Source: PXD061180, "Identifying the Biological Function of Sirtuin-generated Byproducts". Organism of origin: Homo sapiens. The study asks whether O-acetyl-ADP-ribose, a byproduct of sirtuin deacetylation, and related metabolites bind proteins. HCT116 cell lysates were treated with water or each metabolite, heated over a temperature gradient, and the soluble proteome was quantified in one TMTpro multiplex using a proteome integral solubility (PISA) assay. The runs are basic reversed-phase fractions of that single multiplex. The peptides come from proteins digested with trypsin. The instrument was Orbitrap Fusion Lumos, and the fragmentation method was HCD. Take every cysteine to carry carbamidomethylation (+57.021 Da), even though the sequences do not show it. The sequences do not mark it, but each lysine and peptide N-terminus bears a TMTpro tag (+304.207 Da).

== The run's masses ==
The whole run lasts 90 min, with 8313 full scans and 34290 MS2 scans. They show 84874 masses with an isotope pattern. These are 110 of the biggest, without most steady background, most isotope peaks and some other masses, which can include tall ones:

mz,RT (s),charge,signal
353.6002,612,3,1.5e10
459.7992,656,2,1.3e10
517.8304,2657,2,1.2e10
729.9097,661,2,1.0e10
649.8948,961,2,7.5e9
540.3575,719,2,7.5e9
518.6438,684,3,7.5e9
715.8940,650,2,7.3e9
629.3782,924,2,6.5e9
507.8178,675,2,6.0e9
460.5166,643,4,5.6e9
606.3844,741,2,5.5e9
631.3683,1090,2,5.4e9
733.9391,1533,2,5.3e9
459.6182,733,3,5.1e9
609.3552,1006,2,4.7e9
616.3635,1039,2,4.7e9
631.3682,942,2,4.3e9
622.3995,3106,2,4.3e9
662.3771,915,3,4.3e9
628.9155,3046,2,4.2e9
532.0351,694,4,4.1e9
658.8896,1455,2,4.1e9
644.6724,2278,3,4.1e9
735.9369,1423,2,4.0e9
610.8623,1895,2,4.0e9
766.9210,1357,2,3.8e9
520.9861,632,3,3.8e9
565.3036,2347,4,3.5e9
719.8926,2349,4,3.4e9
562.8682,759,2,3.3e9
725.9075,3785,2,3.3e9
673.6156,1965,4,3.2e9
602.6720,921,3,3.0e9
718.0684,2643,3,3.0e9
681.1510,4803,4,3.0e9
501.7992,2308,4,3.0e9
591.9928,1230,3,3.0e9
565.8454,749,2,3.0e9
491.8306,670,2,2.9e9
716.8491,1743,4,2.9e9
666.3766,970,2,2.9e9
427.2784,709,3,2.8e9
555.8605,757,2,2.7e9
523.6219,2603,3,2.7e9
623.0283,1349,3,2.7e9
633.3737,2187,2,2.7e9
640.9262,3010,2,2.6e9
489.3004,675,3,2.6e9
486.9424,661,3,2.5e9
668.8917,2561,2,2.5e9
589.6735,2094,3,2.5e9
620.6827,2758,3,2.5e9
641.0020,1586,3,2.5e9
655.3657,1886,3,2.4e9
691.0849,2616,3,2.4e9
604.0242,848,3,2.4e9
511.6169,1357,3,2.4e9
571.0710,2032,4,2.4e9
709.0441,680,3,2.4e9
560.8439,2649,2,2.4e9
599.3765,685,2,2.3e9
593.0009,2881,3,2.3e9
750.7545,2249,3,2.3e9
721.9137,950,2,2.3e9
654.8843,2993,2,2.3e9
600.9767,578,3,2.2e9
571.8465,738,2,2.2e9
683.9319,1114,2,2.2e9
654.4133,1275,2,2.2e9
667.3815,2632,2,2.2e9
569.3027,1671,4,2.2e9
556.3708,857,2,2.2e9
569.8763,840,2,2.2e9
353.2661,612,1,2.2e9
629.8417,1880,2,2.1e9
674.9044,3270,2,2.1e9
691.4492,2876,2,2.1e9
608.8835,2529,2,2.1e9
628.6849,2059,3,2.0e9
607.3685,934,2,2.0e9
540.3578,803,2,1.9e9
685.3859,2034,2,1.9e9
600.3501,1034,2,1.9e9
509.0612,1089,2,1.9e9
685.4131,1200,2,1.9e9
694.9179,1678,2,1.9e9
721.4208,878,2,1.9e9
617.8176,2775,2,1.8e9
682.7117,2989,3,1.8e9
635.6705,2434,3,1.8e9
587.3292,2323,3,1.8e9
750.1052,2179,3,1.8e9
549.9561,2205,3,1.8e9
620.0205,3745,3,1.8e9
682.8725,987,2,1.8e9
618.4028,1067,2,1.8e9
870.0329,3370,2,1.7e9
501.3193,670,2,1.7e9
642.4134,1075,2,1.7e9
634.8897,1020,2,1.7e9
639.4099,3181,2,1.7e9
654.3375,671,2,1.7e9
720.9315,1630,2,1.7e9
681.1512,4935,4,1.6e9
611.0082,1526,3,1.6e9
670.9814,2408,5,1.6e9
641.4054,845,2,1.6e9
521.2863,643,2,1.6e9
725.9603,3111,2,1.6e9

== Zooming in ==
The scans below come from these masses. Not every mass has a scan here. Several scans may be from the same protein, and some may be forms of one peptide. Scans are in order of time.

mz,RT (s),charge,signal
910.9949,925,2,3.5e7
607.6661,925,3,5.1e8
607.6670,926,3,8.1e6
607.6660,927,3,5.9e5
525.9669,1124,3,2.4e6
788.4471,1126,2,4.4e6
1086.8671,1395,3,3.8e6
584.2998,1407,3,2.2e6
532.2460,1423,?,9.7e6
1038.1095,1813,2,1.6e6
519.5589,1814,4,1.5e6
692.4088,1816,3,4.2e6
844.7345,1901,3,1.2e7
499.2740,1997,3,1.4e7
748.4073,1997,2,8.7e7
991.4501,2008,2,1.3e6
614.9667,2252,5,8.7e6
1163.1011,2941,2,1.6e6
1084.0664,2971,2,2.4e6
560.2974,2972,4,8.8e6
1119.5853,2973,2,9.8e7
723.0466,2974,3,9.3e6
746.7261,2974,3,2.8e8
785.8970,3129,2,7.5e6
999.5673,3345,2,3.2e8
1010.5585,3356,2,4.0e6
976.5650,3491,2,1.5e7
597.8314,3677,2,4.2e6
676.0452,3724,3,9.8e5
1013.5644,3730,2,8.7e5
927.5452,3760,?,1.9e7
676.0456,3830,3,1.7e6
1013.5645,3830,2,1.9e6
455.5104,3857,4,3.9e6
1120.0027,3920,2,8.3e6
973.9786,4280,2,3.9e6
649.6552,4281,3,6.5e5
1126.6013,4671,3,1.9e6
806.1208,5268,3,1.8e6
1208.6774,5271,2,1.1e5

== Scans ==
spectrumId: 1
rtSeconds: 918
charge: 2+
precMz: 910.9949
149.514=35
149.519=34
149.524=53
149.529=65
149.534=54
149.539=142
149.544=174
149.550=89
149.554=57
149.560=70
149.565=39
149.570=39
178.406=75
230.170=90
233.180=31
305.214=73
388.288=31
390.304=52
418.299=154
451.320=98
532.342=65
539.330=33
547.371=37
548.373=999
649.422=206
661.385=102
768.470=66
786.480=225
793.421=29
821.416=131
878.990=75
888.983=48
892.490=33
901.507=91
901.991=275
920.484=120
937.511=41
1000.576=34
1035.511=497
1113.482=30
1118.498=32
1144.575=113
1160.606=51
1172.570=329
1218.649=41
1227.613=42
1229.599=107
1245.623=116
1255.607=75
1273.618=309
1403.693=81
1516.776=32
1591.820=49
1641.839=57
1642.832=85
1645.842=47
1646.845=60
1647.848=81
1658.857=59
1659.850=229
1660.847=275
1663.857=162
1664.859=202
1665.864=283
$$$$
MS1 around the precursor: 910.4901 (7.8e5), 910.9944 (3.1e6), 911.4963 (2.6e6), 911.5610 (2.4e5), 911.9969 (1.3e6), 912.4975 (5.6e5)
Best candidate: LNECVDHTPK (prob. 0.99)
Peaks accounted for:
cleaved tag: 305.214
a1: 390.304
b1: 418.299
y1: 451.320
b2: 532.342
y2: 548.373
y3: 649.422
b3: 661.385
y4-H2O: 768.470
y4: 786.480
a4: 793.421
b4: 821.416
a5: 892.490
y5: 901.507
prec-H2O++: 901.991
b5: 920.484
y6: 1000.576
b6: 1035.511
a7: 1144.575
y7: 1160.606
b7: 1172.570
a8: 1245.623
b8-H2O: 1255.607
b8: 1273.618
y9: 1403.693

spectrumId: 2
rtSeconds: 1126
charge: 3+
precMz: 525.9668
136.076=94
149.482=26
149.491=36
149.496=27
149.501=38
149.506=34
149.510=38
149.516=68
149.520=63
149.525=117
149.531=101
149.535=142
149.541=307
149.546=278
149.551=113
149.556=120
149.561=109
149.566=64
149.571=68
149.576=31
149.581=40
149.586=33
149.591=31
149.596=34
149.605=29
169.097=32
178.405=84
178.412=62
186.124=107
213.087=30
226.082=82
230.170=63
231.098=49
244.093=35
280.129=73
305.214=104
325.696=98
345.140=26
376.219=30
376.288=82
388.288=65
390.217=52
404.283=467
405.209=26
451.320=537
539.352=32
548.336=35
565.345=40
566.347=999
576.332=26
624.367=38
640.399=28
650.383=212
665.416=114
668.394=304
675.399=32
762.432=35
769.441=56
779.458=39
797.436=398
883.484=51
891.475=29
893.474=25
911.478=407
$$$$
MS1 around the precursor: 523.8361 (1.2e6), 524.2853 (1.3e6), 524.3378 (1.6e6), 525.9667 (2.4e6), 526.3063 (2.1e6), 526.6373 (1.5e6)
Best candidate: VYTENVDK (prob. 0.99)
Peaks accounted for:
immonium Y: 136.076
internal TE-H2O: 213.087
internal EN-H2O: 226.082
internal TE: 231.098
internal EN: 244.093
cleaved tag: 305.214
internal TEN: 345.140
a1: 376.288
b1: 404.283
y1: 451.320
a2: 539.352
y2-H2O: 548.336
y2: 566.347
a3: 640.399
b3-H2O: 650.383
y3: 665.416
b3: 668.394
y4-NH3: 762.432
a4: 769.441
y4: 779.458
b4: 797.436
a5: 883.484
y5-NH3: 891.475
b5-H2O: 893.474
b5: 911.478

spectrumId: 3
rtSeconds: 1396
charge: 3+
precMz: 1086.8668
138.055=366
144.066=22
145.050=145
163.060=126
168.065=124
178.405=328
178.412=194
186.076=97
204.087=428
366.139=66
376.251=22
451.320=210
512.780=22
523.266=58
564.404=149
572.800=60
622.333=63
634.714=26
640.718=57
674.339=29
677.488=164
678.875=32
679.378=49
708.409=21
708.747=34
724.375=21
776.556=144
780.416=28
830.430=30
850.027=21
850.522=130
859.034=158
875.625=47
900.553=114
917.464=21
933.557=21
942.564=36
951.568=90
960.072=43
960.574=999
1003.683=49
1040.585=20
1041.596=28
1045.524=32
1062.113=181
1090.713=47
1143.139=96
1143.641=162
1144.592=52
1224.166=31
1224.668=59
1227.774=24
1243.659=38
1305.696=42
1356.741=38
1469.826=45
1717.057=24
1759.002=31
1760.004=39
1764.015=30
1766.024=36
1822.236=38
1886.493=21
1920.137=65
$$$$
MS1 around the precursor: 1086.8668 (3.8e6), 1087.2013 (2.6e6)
Best candidate: AN(+1540.53)HSGAVVLLK isolated at M+1 (prob. 0.90)
Peaks accounted for:
HexNAc fragment: 138.055
HexNAc fragment: 144.066
HexNAc-2H2O: 168.065
HexNAc-H2O: 186.076
HexNAc: 204.087
HexHexNAc: 366.139
b1: 376.251
y1: 451.320
y2: 564.404
Y1+++: 640.718
y3: 677.488
Y2+++: 708.409
Y2+++ isotope: 708.747
y4: 776.556
Y0++: 859.034
y5: 875.625
Y1++: 960.574
y7: 1003.683
b8: 1040.585
b8 isotope: 1041.596
Y2++: 1062.113
y8: 1090.713
Y3++: 1143.139
Y3++ isotope: 1143.641
Y4++: 1224.166
Y4++ isotope: 1224.668
y9: 1227.774
Y0: 1717.057
Y1: 1920.137

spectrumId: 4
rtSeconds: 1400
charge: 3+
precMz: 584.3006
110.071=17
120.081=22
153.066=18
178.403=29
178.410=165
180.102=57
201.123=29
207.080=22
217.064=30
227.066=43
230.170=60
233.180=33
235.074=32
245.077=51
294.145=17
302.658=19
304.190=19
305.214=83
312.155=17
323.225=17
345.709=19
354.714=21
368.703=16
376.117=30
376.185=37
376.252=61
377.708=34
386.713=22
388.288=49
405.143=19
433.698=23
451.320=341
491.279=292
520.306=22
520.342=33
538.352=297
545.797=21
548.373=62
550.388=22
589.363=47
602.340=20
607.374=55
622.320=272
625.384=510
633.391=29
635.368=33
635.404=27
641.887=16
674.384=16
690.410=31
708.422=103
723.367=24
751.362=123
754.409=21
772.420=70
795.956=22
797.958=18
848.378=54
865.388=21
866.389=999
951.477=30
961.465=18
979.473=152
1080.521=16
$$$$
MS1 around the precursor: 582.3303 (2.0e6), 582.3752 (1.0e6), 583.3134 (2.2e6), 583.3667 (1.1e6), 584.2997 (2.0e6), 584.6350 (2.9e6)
Best candidate: ADMEDLM(+15.99)SSK (prob. 0.99)
Peaks accounted for:
internal M(+15.99)S-CO: 207.080
internal M(+15.99)S-H2O: 217.064
internal ED-H2O: 227.066
internal M(+15.99)S: 235.074
internal ED: 245.077
y3-H2O++: 304.190
cleaved tag: 305.214
y4-CH4SO++: 354.714
internal DME: 376.117
b1: 376.252
y4-H2O++: 377.708
y4++: 386.713
y1: 451.320
b2: 491.279
y2-H2O: 520.342
y2: 538.352
y3-H2O: 607.374
b3: 622.320
y3: 625.384
y4-CH4SO: 708.422
a4: 723.367
b4: 751.362
y4-H2O: 754.409
y4: 772.420
b5-H2O: 848.378
b5: 866.389
a6: 951.477
b6-H2O: 961.465
b6: 979.473

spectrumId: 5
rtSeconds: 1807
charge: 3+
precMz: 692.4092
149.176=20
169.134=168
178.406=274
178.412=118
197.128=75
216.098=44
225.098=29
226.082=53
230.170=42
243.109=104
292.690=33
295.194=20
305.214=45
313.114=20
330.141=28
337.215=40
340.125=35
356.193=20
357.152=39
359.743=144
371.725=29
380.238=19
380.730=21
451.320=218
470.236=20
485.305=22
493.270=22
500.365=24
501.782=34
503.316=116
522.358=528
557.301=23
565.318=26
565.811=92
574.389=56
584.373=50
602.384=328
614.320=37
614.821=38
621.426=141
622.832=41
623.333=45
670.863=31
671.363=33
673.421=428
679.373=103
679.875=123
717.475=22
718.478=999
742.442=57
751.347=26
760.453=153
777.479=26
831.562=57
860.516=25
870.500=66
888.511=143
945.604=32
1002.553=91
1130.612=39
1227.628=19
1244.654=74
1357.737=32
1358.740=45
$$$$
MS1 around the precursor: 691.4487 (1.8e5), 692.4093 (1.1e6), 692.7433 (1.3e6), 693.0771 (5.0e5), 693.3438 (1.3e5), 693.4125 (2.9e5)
Best candidate: PTVASQNQNLPVAK (prob. 0.99)
Peaks accounted for:
internal PV-CO: 169.134
internal PV: 197.128
internal SQ: 216.098
internal QN: 243.109
cleaved tag: 305.214
internal SQN: 330.141
internal QNL: 356.193
internal NQN: 357.152
y4++: 359.743
y1: 451.320
internal NQNL: 470.236
b2-H2O: 485.305
b2: 503.316
y2: 522.358
a3: 574.389
b3-H2O: 584.373
b3: 602.384
y3: 621.426
b4: 673.421
y4: 718.478
b5-H2O: 742.442
b5: 760.453
y5: 831.562
a6: 860.516
b6-H2O: 870.500
b6: 888.511
y6: 945.604
b7: 1002.553
b8: 1130.612
b9-NH3: 1227.628
b9: 1244.654
b10: 1357.737
b10 isotope: 1358.740

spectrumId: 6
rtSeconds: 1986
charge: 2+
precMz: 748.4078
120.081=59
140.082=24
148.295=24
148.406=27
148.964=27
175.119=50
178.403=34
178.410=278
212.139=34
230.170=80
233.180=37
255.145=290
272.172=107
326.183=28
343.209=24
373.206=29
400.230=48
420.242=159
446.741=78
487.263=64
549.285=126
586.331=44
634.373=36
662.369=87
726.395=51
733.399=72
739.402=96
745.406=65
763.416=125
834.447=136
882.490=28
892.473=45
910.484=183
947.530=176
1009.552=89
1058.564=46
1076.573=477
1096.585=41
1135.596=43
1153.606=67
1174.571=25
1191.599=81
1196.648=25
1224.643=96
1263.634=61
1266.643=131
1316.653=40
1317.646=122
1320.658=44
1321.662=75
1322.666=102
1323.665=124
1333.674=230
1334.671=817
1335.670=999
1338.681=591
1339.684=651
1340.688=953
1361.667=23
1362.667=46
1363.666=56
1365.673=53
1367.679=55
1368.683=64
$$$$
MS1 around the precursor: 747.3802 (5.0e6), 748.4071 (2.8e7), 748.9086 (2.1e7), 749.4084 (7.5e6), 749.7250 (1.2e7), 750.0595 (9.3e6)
Best candidate: DEITFVSGAPR (prob. 0.99)
Peaks accounted for:
immonium F: 120.081
y1: 175.119
y2-NH3: 255.145
y2: 272.172
y3-NH3: 326.183
y3: 343.209
y4: 400.230
b1: 420.242
y5: 487.263
b2: 549.285
y6: 586.331
a3: 634.373
b3: 662.369
y7: 733.399
prec-H2O++: 739.402
b4-H2O: 745.406
b4: 763.416
y8: 834.447
a5: 882.490
b5-H2O: 892.473
b5: 910.484
y9: 947.530
b6: 1009.552
y10-H2O: 1058.564
y10: 1076.573
b7: 1096.585
b8-H2O: 1135.596
b8: 1153.606
a9: 1196.648
b9: 1224.643

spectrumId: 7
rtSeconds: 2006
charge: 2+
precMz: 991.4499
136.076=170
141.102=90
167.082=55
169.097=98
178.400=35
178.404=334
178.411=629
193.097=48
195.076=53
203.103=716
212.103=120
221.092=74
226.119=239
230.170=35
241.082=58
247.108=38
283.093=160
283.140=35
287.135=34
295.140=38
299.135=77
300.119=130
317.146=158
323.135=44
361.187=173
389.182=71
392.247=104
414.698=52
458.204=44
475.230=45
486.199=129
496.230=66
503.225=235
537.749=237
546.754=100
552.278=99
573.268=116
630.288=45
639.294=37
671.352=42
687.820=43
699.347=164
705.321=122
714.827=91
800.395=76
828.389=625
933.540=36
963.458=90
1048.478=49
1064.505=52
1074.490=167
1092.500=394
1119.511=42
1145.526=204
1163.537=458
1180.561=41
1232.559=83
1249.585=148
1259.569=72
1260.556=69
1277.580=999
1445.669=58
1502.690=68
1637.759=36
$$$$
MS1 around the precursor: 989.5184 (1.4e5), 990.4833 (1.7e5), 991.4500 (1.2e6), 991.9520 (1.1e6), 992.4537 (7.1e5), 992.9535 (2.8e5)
Best candidate: SCFEYTANPAGYNPS (prob. 0.99)
Peaks accounted for:
immonium Y: 136.076
internal PA-CO: 141.102
internal PA: 169.097
internal GY-CO: 193.097
y2: 203.103
internal NP: 212.103
internal GY: 221.092
internal PAG: 226.119
internal ANP: 283.140
internal TAN: 287.135
y3-H2O: 299.135
y3-NH3: 300.119
y3: 317.146
internal PAGY: 389.182
b1: 392.247
internal PAGYN: 503.225
b2: 552.278
a3: 671.352
b3: 699.347
y7: 705.321
a4: 800.395
b4: 828.389
a6: 1064.505
b6-H2O: 1074.490
b6: 1092.500
b7-H2O: 1145.526
b7: 1163.537
a8: 1249.585
b8-H2O: 1259.569
b8-NH3: 1260.556
b8: 1277.580
b10: 1445.669
b11: 1502.690

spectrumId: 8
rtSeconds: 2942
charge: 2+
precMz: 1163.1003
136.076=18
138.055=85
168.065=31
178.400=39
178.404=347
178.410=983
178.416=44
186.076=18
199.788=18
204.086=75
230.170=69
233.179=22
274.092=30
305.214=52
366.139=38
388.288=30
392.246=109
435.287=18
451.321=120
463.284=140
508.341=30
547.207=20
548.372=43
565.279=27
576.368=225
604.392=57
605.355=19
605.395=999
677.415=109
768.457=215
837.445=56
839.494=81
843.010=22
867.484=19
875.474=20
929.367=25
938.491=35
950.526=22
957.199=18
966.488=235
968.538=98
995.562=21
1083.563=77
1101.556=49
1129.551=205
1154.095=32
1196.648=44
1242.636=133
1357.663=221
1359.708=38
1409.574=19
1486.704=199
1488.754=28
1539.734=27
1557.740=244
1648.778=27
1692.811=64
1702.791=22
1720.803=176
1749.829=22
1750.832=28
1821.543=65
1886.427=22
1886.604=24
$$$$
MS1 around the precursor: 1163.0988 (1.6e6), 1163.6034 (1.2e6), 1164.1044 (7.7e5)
Best candidate: SAITCEYLDEAYPGK (prob. 0.99)
Peaks accounted for:
immonium Y: 136.076
cleaved tag: 305.214
b1: 392.246
a2: 435.287
y1: 451.321
b2: 463.284
y2: 508.341
a3: 548.372
b3: 576.368
y3: 605.395
b4: 677.415
y4: 768.457
b5: 837.445
y5: 839.494
a6: 938.491
y6-H2O: 950.526
b6: 966.488
y6: 968.538
y7: 1083.563
a7: 1101.556
b7: 1129.551
prec-H2O++: 1154.095
y8: 1196.648
b8: 1242.636
b9: 1357.663
y9: 1359.708
b10: 1486.704
y10: 1488.754
b11-H2O: 1539.734
b11: 1557.740
y11: 1648.778
a12: 1692.811
b12-H2O: 1702.791
b12: 1720.803
y12: 1749.829
y12 isotope: 1750.832

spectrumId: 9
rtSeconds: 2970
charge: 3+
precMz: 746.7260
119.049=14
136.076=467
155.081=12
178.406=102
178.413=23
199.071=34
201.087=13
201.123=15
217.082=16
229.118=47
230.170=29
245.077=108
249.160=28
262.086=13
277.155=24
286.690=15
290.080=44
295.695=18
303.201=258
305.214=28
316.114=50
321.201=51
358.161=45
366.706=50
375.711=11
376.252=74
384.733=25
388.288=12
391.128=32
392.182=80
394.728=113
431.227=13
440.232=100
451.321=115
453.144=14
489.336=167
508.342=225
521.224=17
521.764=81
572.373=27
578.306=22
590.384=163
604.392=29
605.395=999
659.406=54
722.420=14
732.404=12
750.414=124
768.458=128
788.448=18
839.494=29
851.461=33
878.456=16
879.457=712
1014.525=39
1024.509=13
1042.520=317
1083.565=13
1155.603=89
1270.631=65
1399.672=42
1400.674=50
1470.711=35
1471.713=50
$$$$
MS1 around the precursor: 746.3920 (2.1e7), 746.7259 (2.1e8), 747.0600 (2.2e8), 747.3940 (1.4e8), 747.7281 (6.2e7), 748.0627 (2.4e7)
Relative to scan 8, this peptide measures about 87.03 Da lighter. Recurring here: scan 8's y1, y2, y3, y4, y5 and y7. Moved by the same mass: that scan's b2 to 376.252 (b1 here), b3 to 489.336 (b2 here), b4 to 590.384 (b3 here), b5 to 750.414 (b4 here), b6 to 879.457 (b5 here).
Best candidate: AITCEYLDEAYPGK (prob. 0.99)
Peaks accounted for:
immonium Y: 136.076
internal PG: 155.081
internal EA: 201.087
internal LD-CO: 201.123
internal DE-CO: 217.082
internal LD: 229.118
internal DE: 245.077
internal YL-CO: 249.160
internal TC: 262.086
internal YL: 277.155
internal CE: 290.080
y3++: 303.201
cleaved tag: 305.214
internal DEA: 316.114
internal LDE: 358.161
b1: 376.252
y4++: 384.733
internal TCE: 391.128
internal YLD: 392.182
y1: 451.321
internal CEY: 453.144
b2: 489.336
y2: 508.342
internal EYLD: 521.224
b3-H2O: 572.373
b3: 590.384
y3: 605.395
a4: 722.420
b4-H2O: 732.404
b4: 750.414
y4: 768.458
y5: 839.494
a5: 851.461
b5: 879.457
a6: 1014.525
b6-H2O: 1024.509
b6: 1042.520
y7: 1083.565
b7: 1155.603
b8: 1270.631
b9: 1399.672
b9 isotope: 1400.674
b10: 1470.711
b10 isotope: 1471.713

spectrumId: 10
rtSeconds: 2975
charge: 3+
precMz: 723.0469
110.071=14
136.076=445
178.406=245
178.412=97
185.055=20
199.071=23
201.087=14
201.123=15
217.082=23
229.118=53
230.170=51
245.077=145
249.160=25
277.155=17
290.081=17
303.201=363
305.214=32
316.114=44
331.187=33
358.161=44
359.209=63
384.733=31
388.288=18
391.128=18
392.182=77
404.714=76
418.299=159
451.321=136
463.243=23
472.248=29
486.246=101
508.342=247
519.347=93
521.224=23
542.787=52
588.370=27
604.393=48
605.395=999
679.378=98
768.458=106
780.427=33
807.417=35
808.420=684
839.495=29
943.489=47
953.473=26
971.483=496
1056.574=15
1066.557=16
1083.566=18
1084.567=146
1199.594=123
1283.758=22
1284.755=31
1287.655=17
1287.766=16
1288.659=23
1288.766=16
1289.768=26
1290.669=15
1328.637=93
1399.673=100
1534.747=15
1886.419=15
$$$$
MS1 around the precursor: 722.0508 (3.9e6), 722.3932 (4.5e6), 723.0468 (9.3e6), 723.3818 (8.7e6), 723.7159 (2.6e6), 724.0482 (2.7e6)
Compared with scan 9, the neutral mass is about 71.04 Da lighter. The two peak together, so the shorter may have broken off the longer in the ion source. The peaks in common include scan 9's y1, y2, y3, y3++, y4, y4++, y5 and y7. Moved by the same mass: that scan's b2 to 418.299 (b1 here), b3 to 519.347 (b2 here), b4 to 679.378 (b3 here), b5 to 808.420 (b4 here), b6 to 971.483 (b5 here).
Best candidate: ITCEYLDEAYPGK (prob. 0.99)
Peaks accounted for:
immonium Y: 136.076
internal EA: 201.087
internal LD-CO: 201.123
internal DE-CO: 217.082
internal LD: 229.118
internal DE: 245.077
internal YL-CO: 249.160
internal YL: 277.155
internal CE: 290.081
y3++: 303.201
cleaved tag: 305.214
internal DEA: 316.114
internal LDE: 358.161
y4++: 384.733
internal TCE: 391.128
internal YLD: 392.182
b1: 418.299
y1: 451.321
y2: 508.342
b2: 519.347
internal EYLD: 521.224
y3-NH3: 588.370
y3: 605.395
b3: 679.378
y4: 768.458
a4: 780.427
b4: 808.420
y5: 839.495
a5: 943.489
b5-H2O: 953.473
b5: 971.483
a6: 1056.574
b6-H2O: 1066.557
y7: 1083.566
b6: 1084.567
b7: 1199.594
b8: 1328.637
b9: 1399.673

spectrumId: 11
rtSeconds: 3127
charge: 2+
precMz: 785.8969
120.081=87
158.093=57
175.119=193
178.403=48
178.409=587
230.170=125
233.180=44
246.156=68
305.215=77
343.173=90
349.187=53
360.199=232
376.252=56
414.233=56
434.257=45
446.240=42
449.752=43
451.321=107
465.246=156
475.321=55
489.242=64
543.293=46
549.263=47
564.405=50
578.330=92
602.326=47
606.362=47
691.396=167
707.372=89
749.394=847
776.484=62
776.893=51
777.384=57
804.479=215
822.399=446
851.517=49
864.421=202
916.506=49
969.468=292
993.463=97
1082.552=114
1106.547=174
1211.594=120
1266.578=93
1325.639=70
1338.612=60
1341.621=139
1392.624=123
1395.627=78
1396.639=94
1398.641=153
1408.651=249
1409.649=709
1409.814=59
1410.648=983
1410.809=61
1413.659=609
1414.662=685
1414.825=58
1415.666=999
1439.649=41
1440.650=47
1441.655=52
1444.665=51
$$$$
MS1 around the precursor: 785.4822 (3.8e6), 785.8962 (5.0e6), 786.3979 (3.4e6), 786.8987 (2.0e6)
Best candidate: CLEDFIENAR (prob. 0.99)
Peaks accounted for:
immonium F: 120.081
y1-NH3: 158.093
y1: 175.119
y2: 246.156
cleaved tag: 305.215
y3-NH3: 343.173
y3: 360.199
b1: 465.246
y4: 489.242
b2: 578.330
y5: 602.326
b3: 707.372
y6: 749.394
prec-H2O++: 776.893
prec-NH3++: 777.384
b4: 822.399
y7: 864.421
b5: 969.468
y8: 993.463
b6: 1082.552
y9: 1106.547
b7: 1211.594
b8: 1325.639

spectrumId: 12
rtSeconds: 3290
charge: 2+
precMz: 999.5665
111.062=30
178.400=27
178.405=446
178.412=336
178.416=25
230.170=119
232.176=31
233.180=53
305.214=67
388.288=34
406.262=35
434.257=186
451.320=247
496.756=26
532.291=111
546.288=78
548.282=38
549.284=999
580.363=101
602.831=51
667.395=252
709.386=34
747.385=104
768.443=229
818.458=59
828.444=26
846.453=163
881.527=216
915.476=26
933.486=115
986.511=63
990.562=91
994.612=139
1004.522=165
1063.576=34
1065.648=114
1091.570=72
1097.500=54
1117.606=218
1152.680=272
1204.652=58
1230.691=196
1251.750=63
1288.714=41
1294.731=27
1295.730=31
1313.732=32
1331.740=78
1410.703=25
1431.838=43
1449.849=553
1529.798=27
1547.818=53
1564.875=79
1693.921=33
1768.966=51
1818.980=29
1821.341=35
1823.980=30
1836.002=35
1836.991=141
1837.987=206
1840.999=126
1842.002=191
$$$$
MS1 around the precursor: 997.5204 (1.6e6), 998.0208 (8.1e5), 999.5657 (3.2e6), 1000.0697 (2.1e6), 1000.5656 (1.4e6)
Best candidate: EDPTVSALLTSEK (prob. 0.99)
Peaks accounted for:
cleaved tag: 305.214
a1: 406.262
b1: 434.257
y1: 451.320
b2: 549.284
y2: 580.363
y3: 667.395
b4: 747.385
y4: 768.443
a5: 818.458
b5-H2O: 828.444
b5: 846.453
y5: 881.527
b6-H2O: 915.476
b6: 933.486
b7-H2O: 986.511
prec-H2O++: 990.562
y6: 994.612
b7: 1004.522
y7: 1065.648
b8: 1117.606
y8: 1152.680
b9: 1230.691
y9: 1251.750
b10-H2O: 1313.732
b10: 1331.740
y11-H2O: 1431.838
y11: 1449.849
b12-H2O: 1529.798
b12: 1547.818
y12: 1564.875

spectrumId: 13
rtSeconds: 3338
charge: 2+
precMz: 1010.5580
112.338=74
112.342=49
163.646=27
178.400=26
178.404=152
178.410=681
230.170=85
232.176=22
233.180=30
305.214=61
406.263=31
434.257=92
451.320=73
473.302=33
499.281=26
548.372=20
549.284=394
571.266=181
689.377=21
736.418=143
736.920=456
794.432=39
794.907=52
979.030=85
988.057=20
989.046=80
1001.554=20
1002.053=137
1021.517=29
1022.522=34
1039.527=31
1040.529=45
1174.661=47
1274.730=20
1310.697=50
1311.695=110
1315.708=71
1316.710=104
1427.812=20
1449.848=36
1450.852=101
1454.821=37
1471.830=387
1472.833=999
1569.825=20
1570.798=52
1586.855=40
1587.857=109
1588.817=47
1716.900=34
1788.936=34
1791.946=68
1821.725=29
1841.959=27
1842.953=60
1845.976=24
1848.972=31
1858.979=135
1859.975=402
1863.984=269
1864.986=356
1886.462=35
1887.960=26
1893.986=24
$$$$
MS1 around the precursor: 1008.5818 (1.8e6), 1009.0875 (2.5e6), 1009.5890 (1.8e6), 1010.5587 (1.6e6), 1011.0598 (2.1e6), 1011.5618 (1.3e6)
Best candidate: no confident match

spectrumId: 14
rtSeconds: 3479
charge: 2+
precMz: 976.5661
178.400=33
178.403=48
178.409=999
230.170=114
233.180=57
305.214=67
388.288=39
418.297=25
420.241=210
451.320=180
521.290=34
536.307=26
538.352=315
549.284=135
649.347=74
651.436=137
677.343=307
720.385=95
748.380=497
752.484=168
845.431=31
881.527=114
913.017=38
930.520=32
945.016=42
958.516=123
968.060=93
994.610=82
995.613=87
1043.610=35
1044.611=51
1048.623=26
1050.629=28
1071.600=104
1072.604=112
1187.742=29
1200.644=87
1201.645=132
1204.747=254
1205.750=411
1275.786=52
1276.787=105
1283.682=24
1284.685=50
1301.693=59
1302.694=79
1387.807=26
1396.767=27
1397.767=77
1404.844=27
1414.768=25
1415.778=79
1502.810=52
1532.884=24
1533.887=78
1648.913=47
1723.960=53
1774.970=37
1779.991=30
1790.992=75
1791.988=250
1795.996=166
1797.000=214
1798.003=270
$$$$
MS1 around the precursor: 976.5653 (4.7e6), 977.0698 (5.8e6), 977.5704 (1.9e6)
Best candidate: DEQAPLLETISK (prob. 0.99)
Peaks accounted for:
cleaved tag: 305.214
b1: 420.241
y1: 451.320
a2: 521.290
y2: 538.352
b2: 549.284
a3: 649.347
y3: 651.436
b3: 677.343
a4: 720.385
b4: 748.380
y4: 752.484
b5: 845.431
y5: 881.527
a6: 930.520
b6: 958.516
y6: 994.610
y6 isotope: 995.613
a7: 1043.610
b7: 1071.600
b7 isotope: 1072.604
b8: 1200.644
y8: 1204.747
y9: 1275.786
b9-H2O: 1283.682
b9: 1301.693
b9 isotope: 1302.694
b10-H2O: 1396.767
b10: 1414.768
y11: 1532.884

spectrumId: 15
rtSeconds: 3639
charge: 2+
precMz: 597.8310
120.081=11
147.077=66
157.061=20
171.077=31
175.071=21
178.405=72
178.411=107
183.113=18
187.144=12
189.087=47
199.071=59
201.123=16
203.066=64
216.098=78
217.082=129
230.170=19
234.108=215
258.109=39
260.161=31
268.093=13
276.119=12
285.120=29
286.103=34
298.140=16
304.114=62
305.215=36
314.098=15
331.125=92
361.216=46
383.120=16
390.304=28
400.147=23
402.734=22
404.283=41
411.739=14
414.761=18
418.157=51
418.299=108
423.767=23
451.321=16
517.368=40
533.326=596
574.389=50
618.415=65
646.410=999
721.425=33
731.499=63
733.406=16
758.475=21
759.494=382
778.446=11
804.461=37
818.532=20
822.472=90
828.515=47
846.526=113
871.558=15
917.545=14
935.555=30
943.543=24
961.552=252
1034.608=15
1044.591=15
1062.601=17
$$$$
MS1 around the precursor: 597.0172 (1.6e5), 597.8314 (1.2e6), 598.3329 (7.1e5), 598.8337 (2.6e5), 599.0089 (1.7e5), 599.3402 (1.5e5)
Best candidate: LDLLSDTN (prob. 0.99)
Peaks accounted for:
internal SD-CO: 175.071
internal LS-H2O: 183.113
internal LS: 201.123
internal SD: 203.066
y2-H2O: 216.098
y2-NH3: 217.082
y2: 234.108
internal SDT-H2O: 286.103
internal SDT: 304.114
cleaved tag: 305.215
y3-H2O: 331.125
a1: 390.304
y4-H2O: 418.157
b1: 418.299
b2: 533.326
a3: 618.415
b3: 646.410
a4: 731.499
b4: 759.494
a5: 818.532
b5-H2O: 828.515
b5: 846.526
b6-H2O: 943.543
b6: 961.552
a7: 1034.608
b7-H2O: 1044.591
b7: 1062.601

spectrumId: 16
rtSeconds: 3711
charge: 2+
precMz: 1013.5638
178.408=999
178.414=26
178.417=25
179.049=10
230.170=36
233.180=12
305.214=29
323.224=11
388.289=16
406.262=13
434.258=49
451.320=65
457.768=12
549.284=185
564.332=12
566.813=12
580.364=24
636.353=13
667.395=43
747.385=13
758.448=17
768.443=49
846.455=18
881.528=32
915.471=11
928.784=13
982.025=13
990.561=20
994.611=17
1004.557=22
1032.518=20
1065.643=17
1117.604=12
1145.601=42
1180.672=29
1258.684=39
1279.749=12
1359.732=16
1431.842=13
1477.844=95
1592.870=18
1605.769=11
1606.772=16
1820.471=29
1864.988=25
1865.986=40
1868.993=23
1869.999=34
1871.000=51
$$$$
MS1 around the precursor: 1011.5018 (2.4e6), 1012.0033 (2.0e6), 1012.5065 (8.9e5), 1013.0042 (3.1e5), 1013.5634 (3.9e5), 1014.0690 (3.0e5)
Relative to scan 12, the neutral mass is about 27.99 Da heavier. Recurring here: scan 12's b5, y1, y2, y3, y4, y5, y6 and y7. Moved by the same mass: that scan's b7 to 1032.518, b8 to 1145.601, b9 to 1258.684, b10 to 1359.732, y8 to 1180.672.
Best candidate: EDPTVS(+27.99)ALLTSEK (prob. 0.90)
Peaks accounted for:
cleaved tag: 305.214
a1: 406.262
b1: 434.258
y1: 451.320
b2: 549.284
y2: 580.364
y3: 667.395
b4: 747.385
y4: 768.443
b5: 846.455
y5: 881.528
y6: 994.611
prec-H2O++: 1004.557
b7: 1032.518
y7: 1065.643
a8: 1117.604
b8: 1145.601
y8: 1180.672
b9: 1258.684
y9: 1279.749
b10: 1359.732
y11: 1477.844
y12: 1592.870

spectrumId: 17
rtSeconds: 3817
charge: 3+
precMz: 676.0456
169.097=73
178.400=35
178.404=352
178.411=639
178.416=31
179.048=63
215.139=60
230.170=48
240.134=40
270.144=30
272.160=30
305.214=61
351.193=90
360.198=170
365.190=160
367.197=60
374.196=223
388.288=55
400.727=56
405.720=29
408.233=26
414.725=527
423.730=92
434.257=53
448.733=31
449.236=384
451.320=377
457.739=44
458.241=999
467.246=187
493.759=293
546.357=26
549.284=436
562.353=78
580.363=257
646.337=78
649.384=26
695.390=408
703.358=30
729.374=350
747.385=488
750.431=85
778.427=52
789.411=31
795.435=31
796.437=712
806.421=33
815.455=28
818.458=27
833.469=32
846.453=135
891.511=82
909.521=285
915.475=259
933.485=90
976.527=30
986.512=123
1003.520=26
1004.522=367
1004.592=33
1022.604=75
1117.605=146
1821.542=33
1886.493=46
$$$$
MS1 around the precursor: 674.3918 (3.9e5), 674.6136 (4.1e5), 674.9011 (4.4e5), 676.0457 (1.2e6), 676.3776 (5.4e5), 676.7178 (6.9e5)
The same neutral mass as scan 16, at another charge, but 2 min later. A modification may sit on another residue here, which would move the fragments between the two sites. The peaks in common include scan 16's b1, b2, b4, b5, y1 and y2.
Best candidate: EDPTVSALLTS(+27.99)EK (prob. 0.90)
Peaks accounted for:
internal LT: 215.139
internal SAL: 272.160
cleaved tag: 305.214
b1: 434.257
y1: 451.320
b2: 549.284
y2-H2O: 562.353
y2: 580.363
b3: 646.337
y3: 695.390
b4-H2O: 729.374
b4: 747.385
y4-H2O: 778.427
y4: 796.437
a5: 818.458
b5: 846.453
y5-H2O: 891.511
y5: 909.521
b6-H2O: 915.475
b6: 933.485
a7: 976.527
b7-H2O: 986.512
b7: 1004.522
y6-H2O: 1004.592
y6: 1022.604
b8: 1117.605

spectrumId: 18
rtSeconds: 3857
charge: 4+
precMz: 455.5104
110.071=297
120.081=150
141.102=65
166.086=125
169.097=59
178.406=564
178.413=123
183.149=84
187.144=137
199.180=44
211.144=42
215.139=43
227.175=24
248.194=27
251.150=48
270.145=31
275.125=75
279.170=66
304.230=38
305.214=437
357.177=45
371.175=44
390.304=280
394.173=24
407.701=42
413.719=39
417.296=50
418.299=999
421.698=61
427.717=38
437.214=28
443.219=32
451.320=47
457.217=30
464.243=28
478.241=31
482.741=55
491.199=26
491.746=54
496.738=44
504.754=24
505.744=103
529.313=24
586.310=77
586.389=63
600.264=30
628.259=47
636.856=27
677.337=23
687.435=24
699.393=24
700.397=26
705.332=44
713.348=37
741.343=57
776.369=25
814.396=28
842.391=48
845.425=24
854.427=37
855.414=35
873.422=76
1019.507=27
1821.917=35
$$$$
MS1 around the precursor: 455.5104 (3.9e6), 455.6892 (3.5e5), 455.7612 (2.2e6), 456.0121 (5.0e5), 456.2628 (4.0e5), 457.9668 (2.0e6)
Best candidate: LPATLTDHHHLLF (prob. 0.99)
Peaks accounted for:
immonium H: 110.071
immonium F: 120.081
y1: 166.086
internal PAT: 270.145
y2: 279.170
cleaved tag: 305.214
a1: 390.304
b1: 418.299
internal TDHH: 491.199
y4: 529.313
b3: 586.389
b9-H2O++: 636.856
b4: 687.435
y8: 1019.507

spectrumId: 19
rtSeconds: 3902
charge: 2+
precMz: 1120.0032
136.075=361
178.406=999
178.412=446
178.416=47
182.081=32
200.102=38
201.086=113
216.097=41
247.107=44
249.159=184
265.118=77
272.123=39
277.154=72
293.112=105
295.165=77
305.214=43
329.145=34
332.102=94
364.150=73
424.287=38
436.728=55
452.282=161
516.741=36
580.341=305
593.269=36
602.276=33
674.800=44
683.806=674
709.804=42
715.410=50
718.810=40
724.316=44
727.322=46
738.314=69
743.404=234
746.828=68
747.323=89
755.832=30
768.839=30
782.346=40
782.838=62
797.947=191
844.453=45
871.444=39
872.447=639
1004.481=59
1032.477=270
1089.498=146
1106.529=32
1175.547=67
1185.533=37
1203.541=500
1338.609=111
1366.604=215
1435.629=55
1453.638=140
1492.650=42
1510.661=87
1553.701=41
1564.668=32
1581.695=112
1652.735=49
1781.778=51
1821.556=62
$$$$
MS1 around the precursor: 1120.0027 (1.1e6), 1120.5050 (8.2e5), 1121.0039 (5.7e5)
Best candidate: FQYECGNYSGAAEYLY (prob. 0.99)
Peaks accounted for:
immonium Y: 136.075
y1: 182.081
internal GAA: 200.102
internal AE: 201.086
internal SGA: 216.097
internal YE-CO: 265.118
internal AAE: 272.123
y2-H2O: 277.154
internal YE: 293.112
y2: 295.165
cleaved tag: 305.214
internal GAAE: 329.145
internal CGN: 332.102
internal AEY: 364.150
a1: 424.287
b1: 452.282
b2: 580.341
a3: 715.410
b3: 743.404
a4: 844.453
b4: 872.447
a5: 1004.481
b5: 1032.477
b6: 1089.498
a7: 1175.547
b7-H2O: 1185.533
b7: 1203.541
a8: 1338.609
b8: 1366.604
b9-H2O: 1435.629
b9: 1453.638
b10-H2O: 1492.650
b10: 1510.661
a11: 1553.701
b11-NH3: 1564.668
b11: 1581.695
b12: 1652.735
b13: 1781.778

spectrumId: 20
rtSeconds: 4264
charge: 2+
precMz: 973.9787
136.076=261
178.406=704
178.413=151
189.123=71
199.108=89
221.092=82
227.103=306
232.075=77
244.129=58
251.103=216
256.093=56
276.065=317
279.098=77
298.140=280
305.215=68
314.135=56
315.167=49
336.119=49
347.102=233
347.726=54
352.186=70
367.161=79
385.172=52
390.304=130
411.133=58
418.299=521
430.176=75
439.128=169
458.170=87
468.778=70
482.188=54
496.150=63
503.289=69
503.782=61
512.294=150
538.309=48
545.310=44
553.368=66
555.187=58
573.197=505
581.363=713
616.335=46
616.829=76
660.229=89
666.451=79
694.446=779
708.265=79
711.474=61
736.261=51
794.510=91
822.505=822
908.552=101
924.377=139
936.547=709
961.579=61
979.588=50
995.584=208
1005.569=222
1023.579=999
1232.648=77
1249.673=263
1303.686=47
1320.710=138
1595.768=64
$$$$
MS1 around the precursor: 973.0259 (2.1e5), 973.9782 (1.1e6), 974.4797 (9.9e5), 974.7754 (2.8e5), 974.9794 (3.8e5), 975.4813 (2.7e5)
Best candidate: LYLQNSPEACDYGL (prob. 0.99)
Peaks accounted for:
immonium Y: 136.076
y2: 189.123
internal PE-CO: 199.108
internal YG: 221.092
internal PE: 227.103
internal AC: 232.075
internal DY-CO: 251.103
internal CD: 276.065
internal DY: 279.098
internal PEA: 298.140
cleaved tag: 305.215
internal SPE: 314.135
internal DYG: 336.119
internal ACD: 347.102
y3: 352.186
internal SPEA: 385.172
a1: 390.304
b1: 418.299
internal CDY: 439.128
internal PEAC: 458.170
internal CDYG: 496.150
a2: 553.368
internal PEACD: 573.197
b2: 581.363
a3: 666.451
b3: 694.446
internal PEACDY: 736.261
a4: 794.510
b4: 822.505
a5: 908.552
y8: 924.377
b5: 936.547
a6: 995.584
b6-H2O: 1005.569
b6: 1023.579
b8-NH3: 1232.648
b8: 1249.673
b9-NH3: 1303.686
b9: 1320.710
b11: 1595.768

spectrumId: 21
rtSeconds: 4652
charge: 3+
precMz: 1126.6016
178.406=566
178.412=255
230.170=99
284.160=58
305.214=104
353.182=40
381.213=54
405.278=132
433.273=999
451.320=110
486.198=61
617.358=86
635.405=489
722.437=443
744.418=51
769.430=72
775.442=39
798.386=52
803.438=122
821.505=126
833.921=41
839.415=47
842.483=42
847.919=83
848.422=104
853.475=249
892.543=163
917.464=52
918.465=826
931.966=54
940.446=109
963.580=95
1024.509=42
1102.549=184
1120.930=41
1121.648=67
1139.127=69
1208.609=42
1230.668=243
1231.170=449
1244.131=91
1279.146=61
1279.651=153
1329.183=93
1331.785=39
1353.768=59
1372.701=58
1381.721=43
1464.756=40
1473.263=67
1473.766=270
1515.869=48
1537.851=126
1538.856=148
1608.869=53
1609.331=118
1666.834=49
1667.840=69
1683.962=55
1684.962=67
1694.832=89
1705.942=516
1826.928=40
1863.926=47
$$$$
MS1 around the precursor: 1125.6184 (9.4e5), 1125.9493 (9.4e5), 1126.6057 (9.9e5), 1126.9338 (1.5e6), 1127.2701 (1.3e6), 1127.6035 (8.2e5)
Best candidate: no reliable match

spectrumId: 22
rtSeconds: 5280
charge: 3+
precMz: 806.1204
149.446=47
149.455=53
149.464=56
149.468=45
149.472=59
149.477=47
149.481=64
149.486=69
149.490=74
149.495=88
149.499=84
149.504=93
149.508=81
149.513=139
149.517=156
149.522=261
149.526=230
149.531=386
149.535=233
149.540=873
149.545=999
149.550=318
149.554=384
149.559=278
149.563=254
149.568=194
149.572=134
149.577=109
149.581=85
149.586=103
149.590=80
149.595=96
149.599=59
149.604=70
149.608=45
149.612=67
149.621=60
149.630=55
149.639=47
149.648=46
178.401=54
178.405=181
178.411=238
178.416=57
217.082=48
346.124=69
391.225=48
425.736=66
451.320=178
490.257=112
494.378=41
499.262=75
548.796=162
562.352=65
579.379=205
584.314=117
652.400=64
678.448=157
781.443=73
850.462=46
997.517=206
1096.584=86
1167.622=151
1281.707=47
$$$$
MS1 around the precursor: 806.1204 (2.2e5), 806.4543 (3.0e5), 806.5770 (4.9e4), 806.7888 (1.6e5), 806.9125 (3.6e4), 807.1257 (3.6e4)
Best candidate: AYLESEVAISEELVQK (prob. 0.90)
Peaks accounted for:
y1: 451.320
y2-NH3: 562.352
y2: 579.379
b3: 652.400
y3: 678.448
b4: 781.443
b5-H2O: 850.462
b6: 997.517
b7: 1096.584
b8: 1167.622

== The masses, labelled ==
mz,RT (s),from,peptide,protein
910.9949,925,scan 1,LNECVDHTPK,GSTO1
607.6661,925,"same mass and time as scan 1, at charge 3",LNECVDHTPK,GSTO1
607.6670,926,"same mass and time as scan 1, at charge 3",LNECVDHTPK,GSTO1
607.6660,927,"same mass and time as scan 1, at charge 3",LNECVDHTPK,GSTO1
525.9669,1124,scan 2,VYTENVDK,ESYT2
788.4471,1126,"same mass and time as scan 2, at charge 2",VYTENVDK,ESYT2
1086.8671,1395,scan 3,AN(+1540.53)HSGAVVLLK isolated at M+1,ITGA6
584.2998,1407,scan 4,ADMEDLM(+15.99)SSK,MYH10
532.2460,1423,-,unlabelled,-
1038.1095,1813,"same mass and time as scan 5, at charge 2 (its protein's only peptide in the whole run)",PTVASQNQNLPVAK,PICALM (rests on one peptide)
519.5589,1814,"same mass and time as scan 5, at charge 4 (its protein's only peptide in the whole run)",PTVASQNQNLPVAK,PICALM (rests on one peptide)
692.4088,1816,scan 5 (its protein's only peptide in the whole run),PTVASQNQNLPVAK,PICALM (rests on one peptide)
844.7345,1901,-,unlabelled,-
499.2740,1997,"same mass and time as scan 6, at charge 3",DEITFVSGAPR,ITGA6
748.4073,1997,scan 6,DEITFVSGAPR,ITGA6
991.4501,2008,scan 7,SCFEYTANPAGYNPS,ITGA6
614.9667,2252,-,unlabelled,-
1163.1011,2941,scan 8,SAITCEYLDEAYPGK,GSTO1
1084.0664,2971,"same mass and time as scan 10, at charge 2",ITCEYLDEAYPGK,GSTO1
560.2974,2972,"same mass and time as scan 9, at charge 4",AITCEYLDEAYPGK,GSTO1
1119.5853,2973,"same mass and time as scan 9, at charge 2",AITCEYLDEAYPGK,GSTO1
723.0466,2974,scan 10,ITCEYLDEAYPGK,GSTO1
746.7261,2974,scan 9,AITCEYLDEAYPGK,GSTO1
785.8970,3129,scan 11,CLEDFIENAR,EIF3E
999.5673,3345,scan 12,EDPTVSALLTSEK,GSTO1
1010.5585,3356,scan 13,unlabelled,-
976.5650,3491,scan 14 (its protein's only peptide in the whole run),DEQAPLLETISK,ERICH5 (rests on one peptide)
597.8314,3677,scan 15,LDLLSDTN,EIF3E
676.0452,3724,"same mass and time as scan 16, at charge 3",EDPTVS(+27.99)ALLTSEK,GSTO1
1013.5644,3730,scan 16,EDPTVS(+27.99)ALLTSEK,GSTO1
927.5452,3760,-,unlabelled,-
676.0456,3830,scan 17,EDPTVSALLTS(+27.99)EK,GSTO1
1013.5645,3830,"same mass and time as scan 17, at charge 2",EDPTVSALLTS(+27.99)EK,GSTO1
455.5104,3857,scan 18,LPATLTDHHHLLF,DOCK7
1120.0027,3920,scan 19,FQYECGNYSGAAEYLY,EIF3E
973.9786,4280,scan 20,LYLQNSPEACDYGL,GSTO1
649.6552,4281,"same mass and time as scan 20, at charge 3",LYLQNSPEACDYGL,GSTO1
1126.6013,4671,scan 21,unlabelled,-
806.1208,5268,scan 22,AYLESEVAISEELVQK,RTN4
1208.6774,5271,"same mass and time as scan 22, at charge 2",AYLESEVAISEELVQK,RTN4

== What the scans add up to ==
- Scans 1, 8, 9, 10, 12, 16, 17 and 20: 6 peptides of Glutathione S-transferase omega-1 (GSTO1, P78417). These scans cover residues 86-100, 189-198, 208-220 and 228-241 of its 241 residues.
- Scans 3, 6 and 7: 3 peptides of Integrin alpha-6 (ITGA6, P23229). These scans cover residues 311-332 and 540-554 of its 1130 residues.
- Scans 11, 15 and 19: 3 peptides of Eukaryotic translation initiation factor 3 subunit E (EIF3E, P60228). These scans cover residues 42-49, 137-152 and 328-337 of its 445 residues.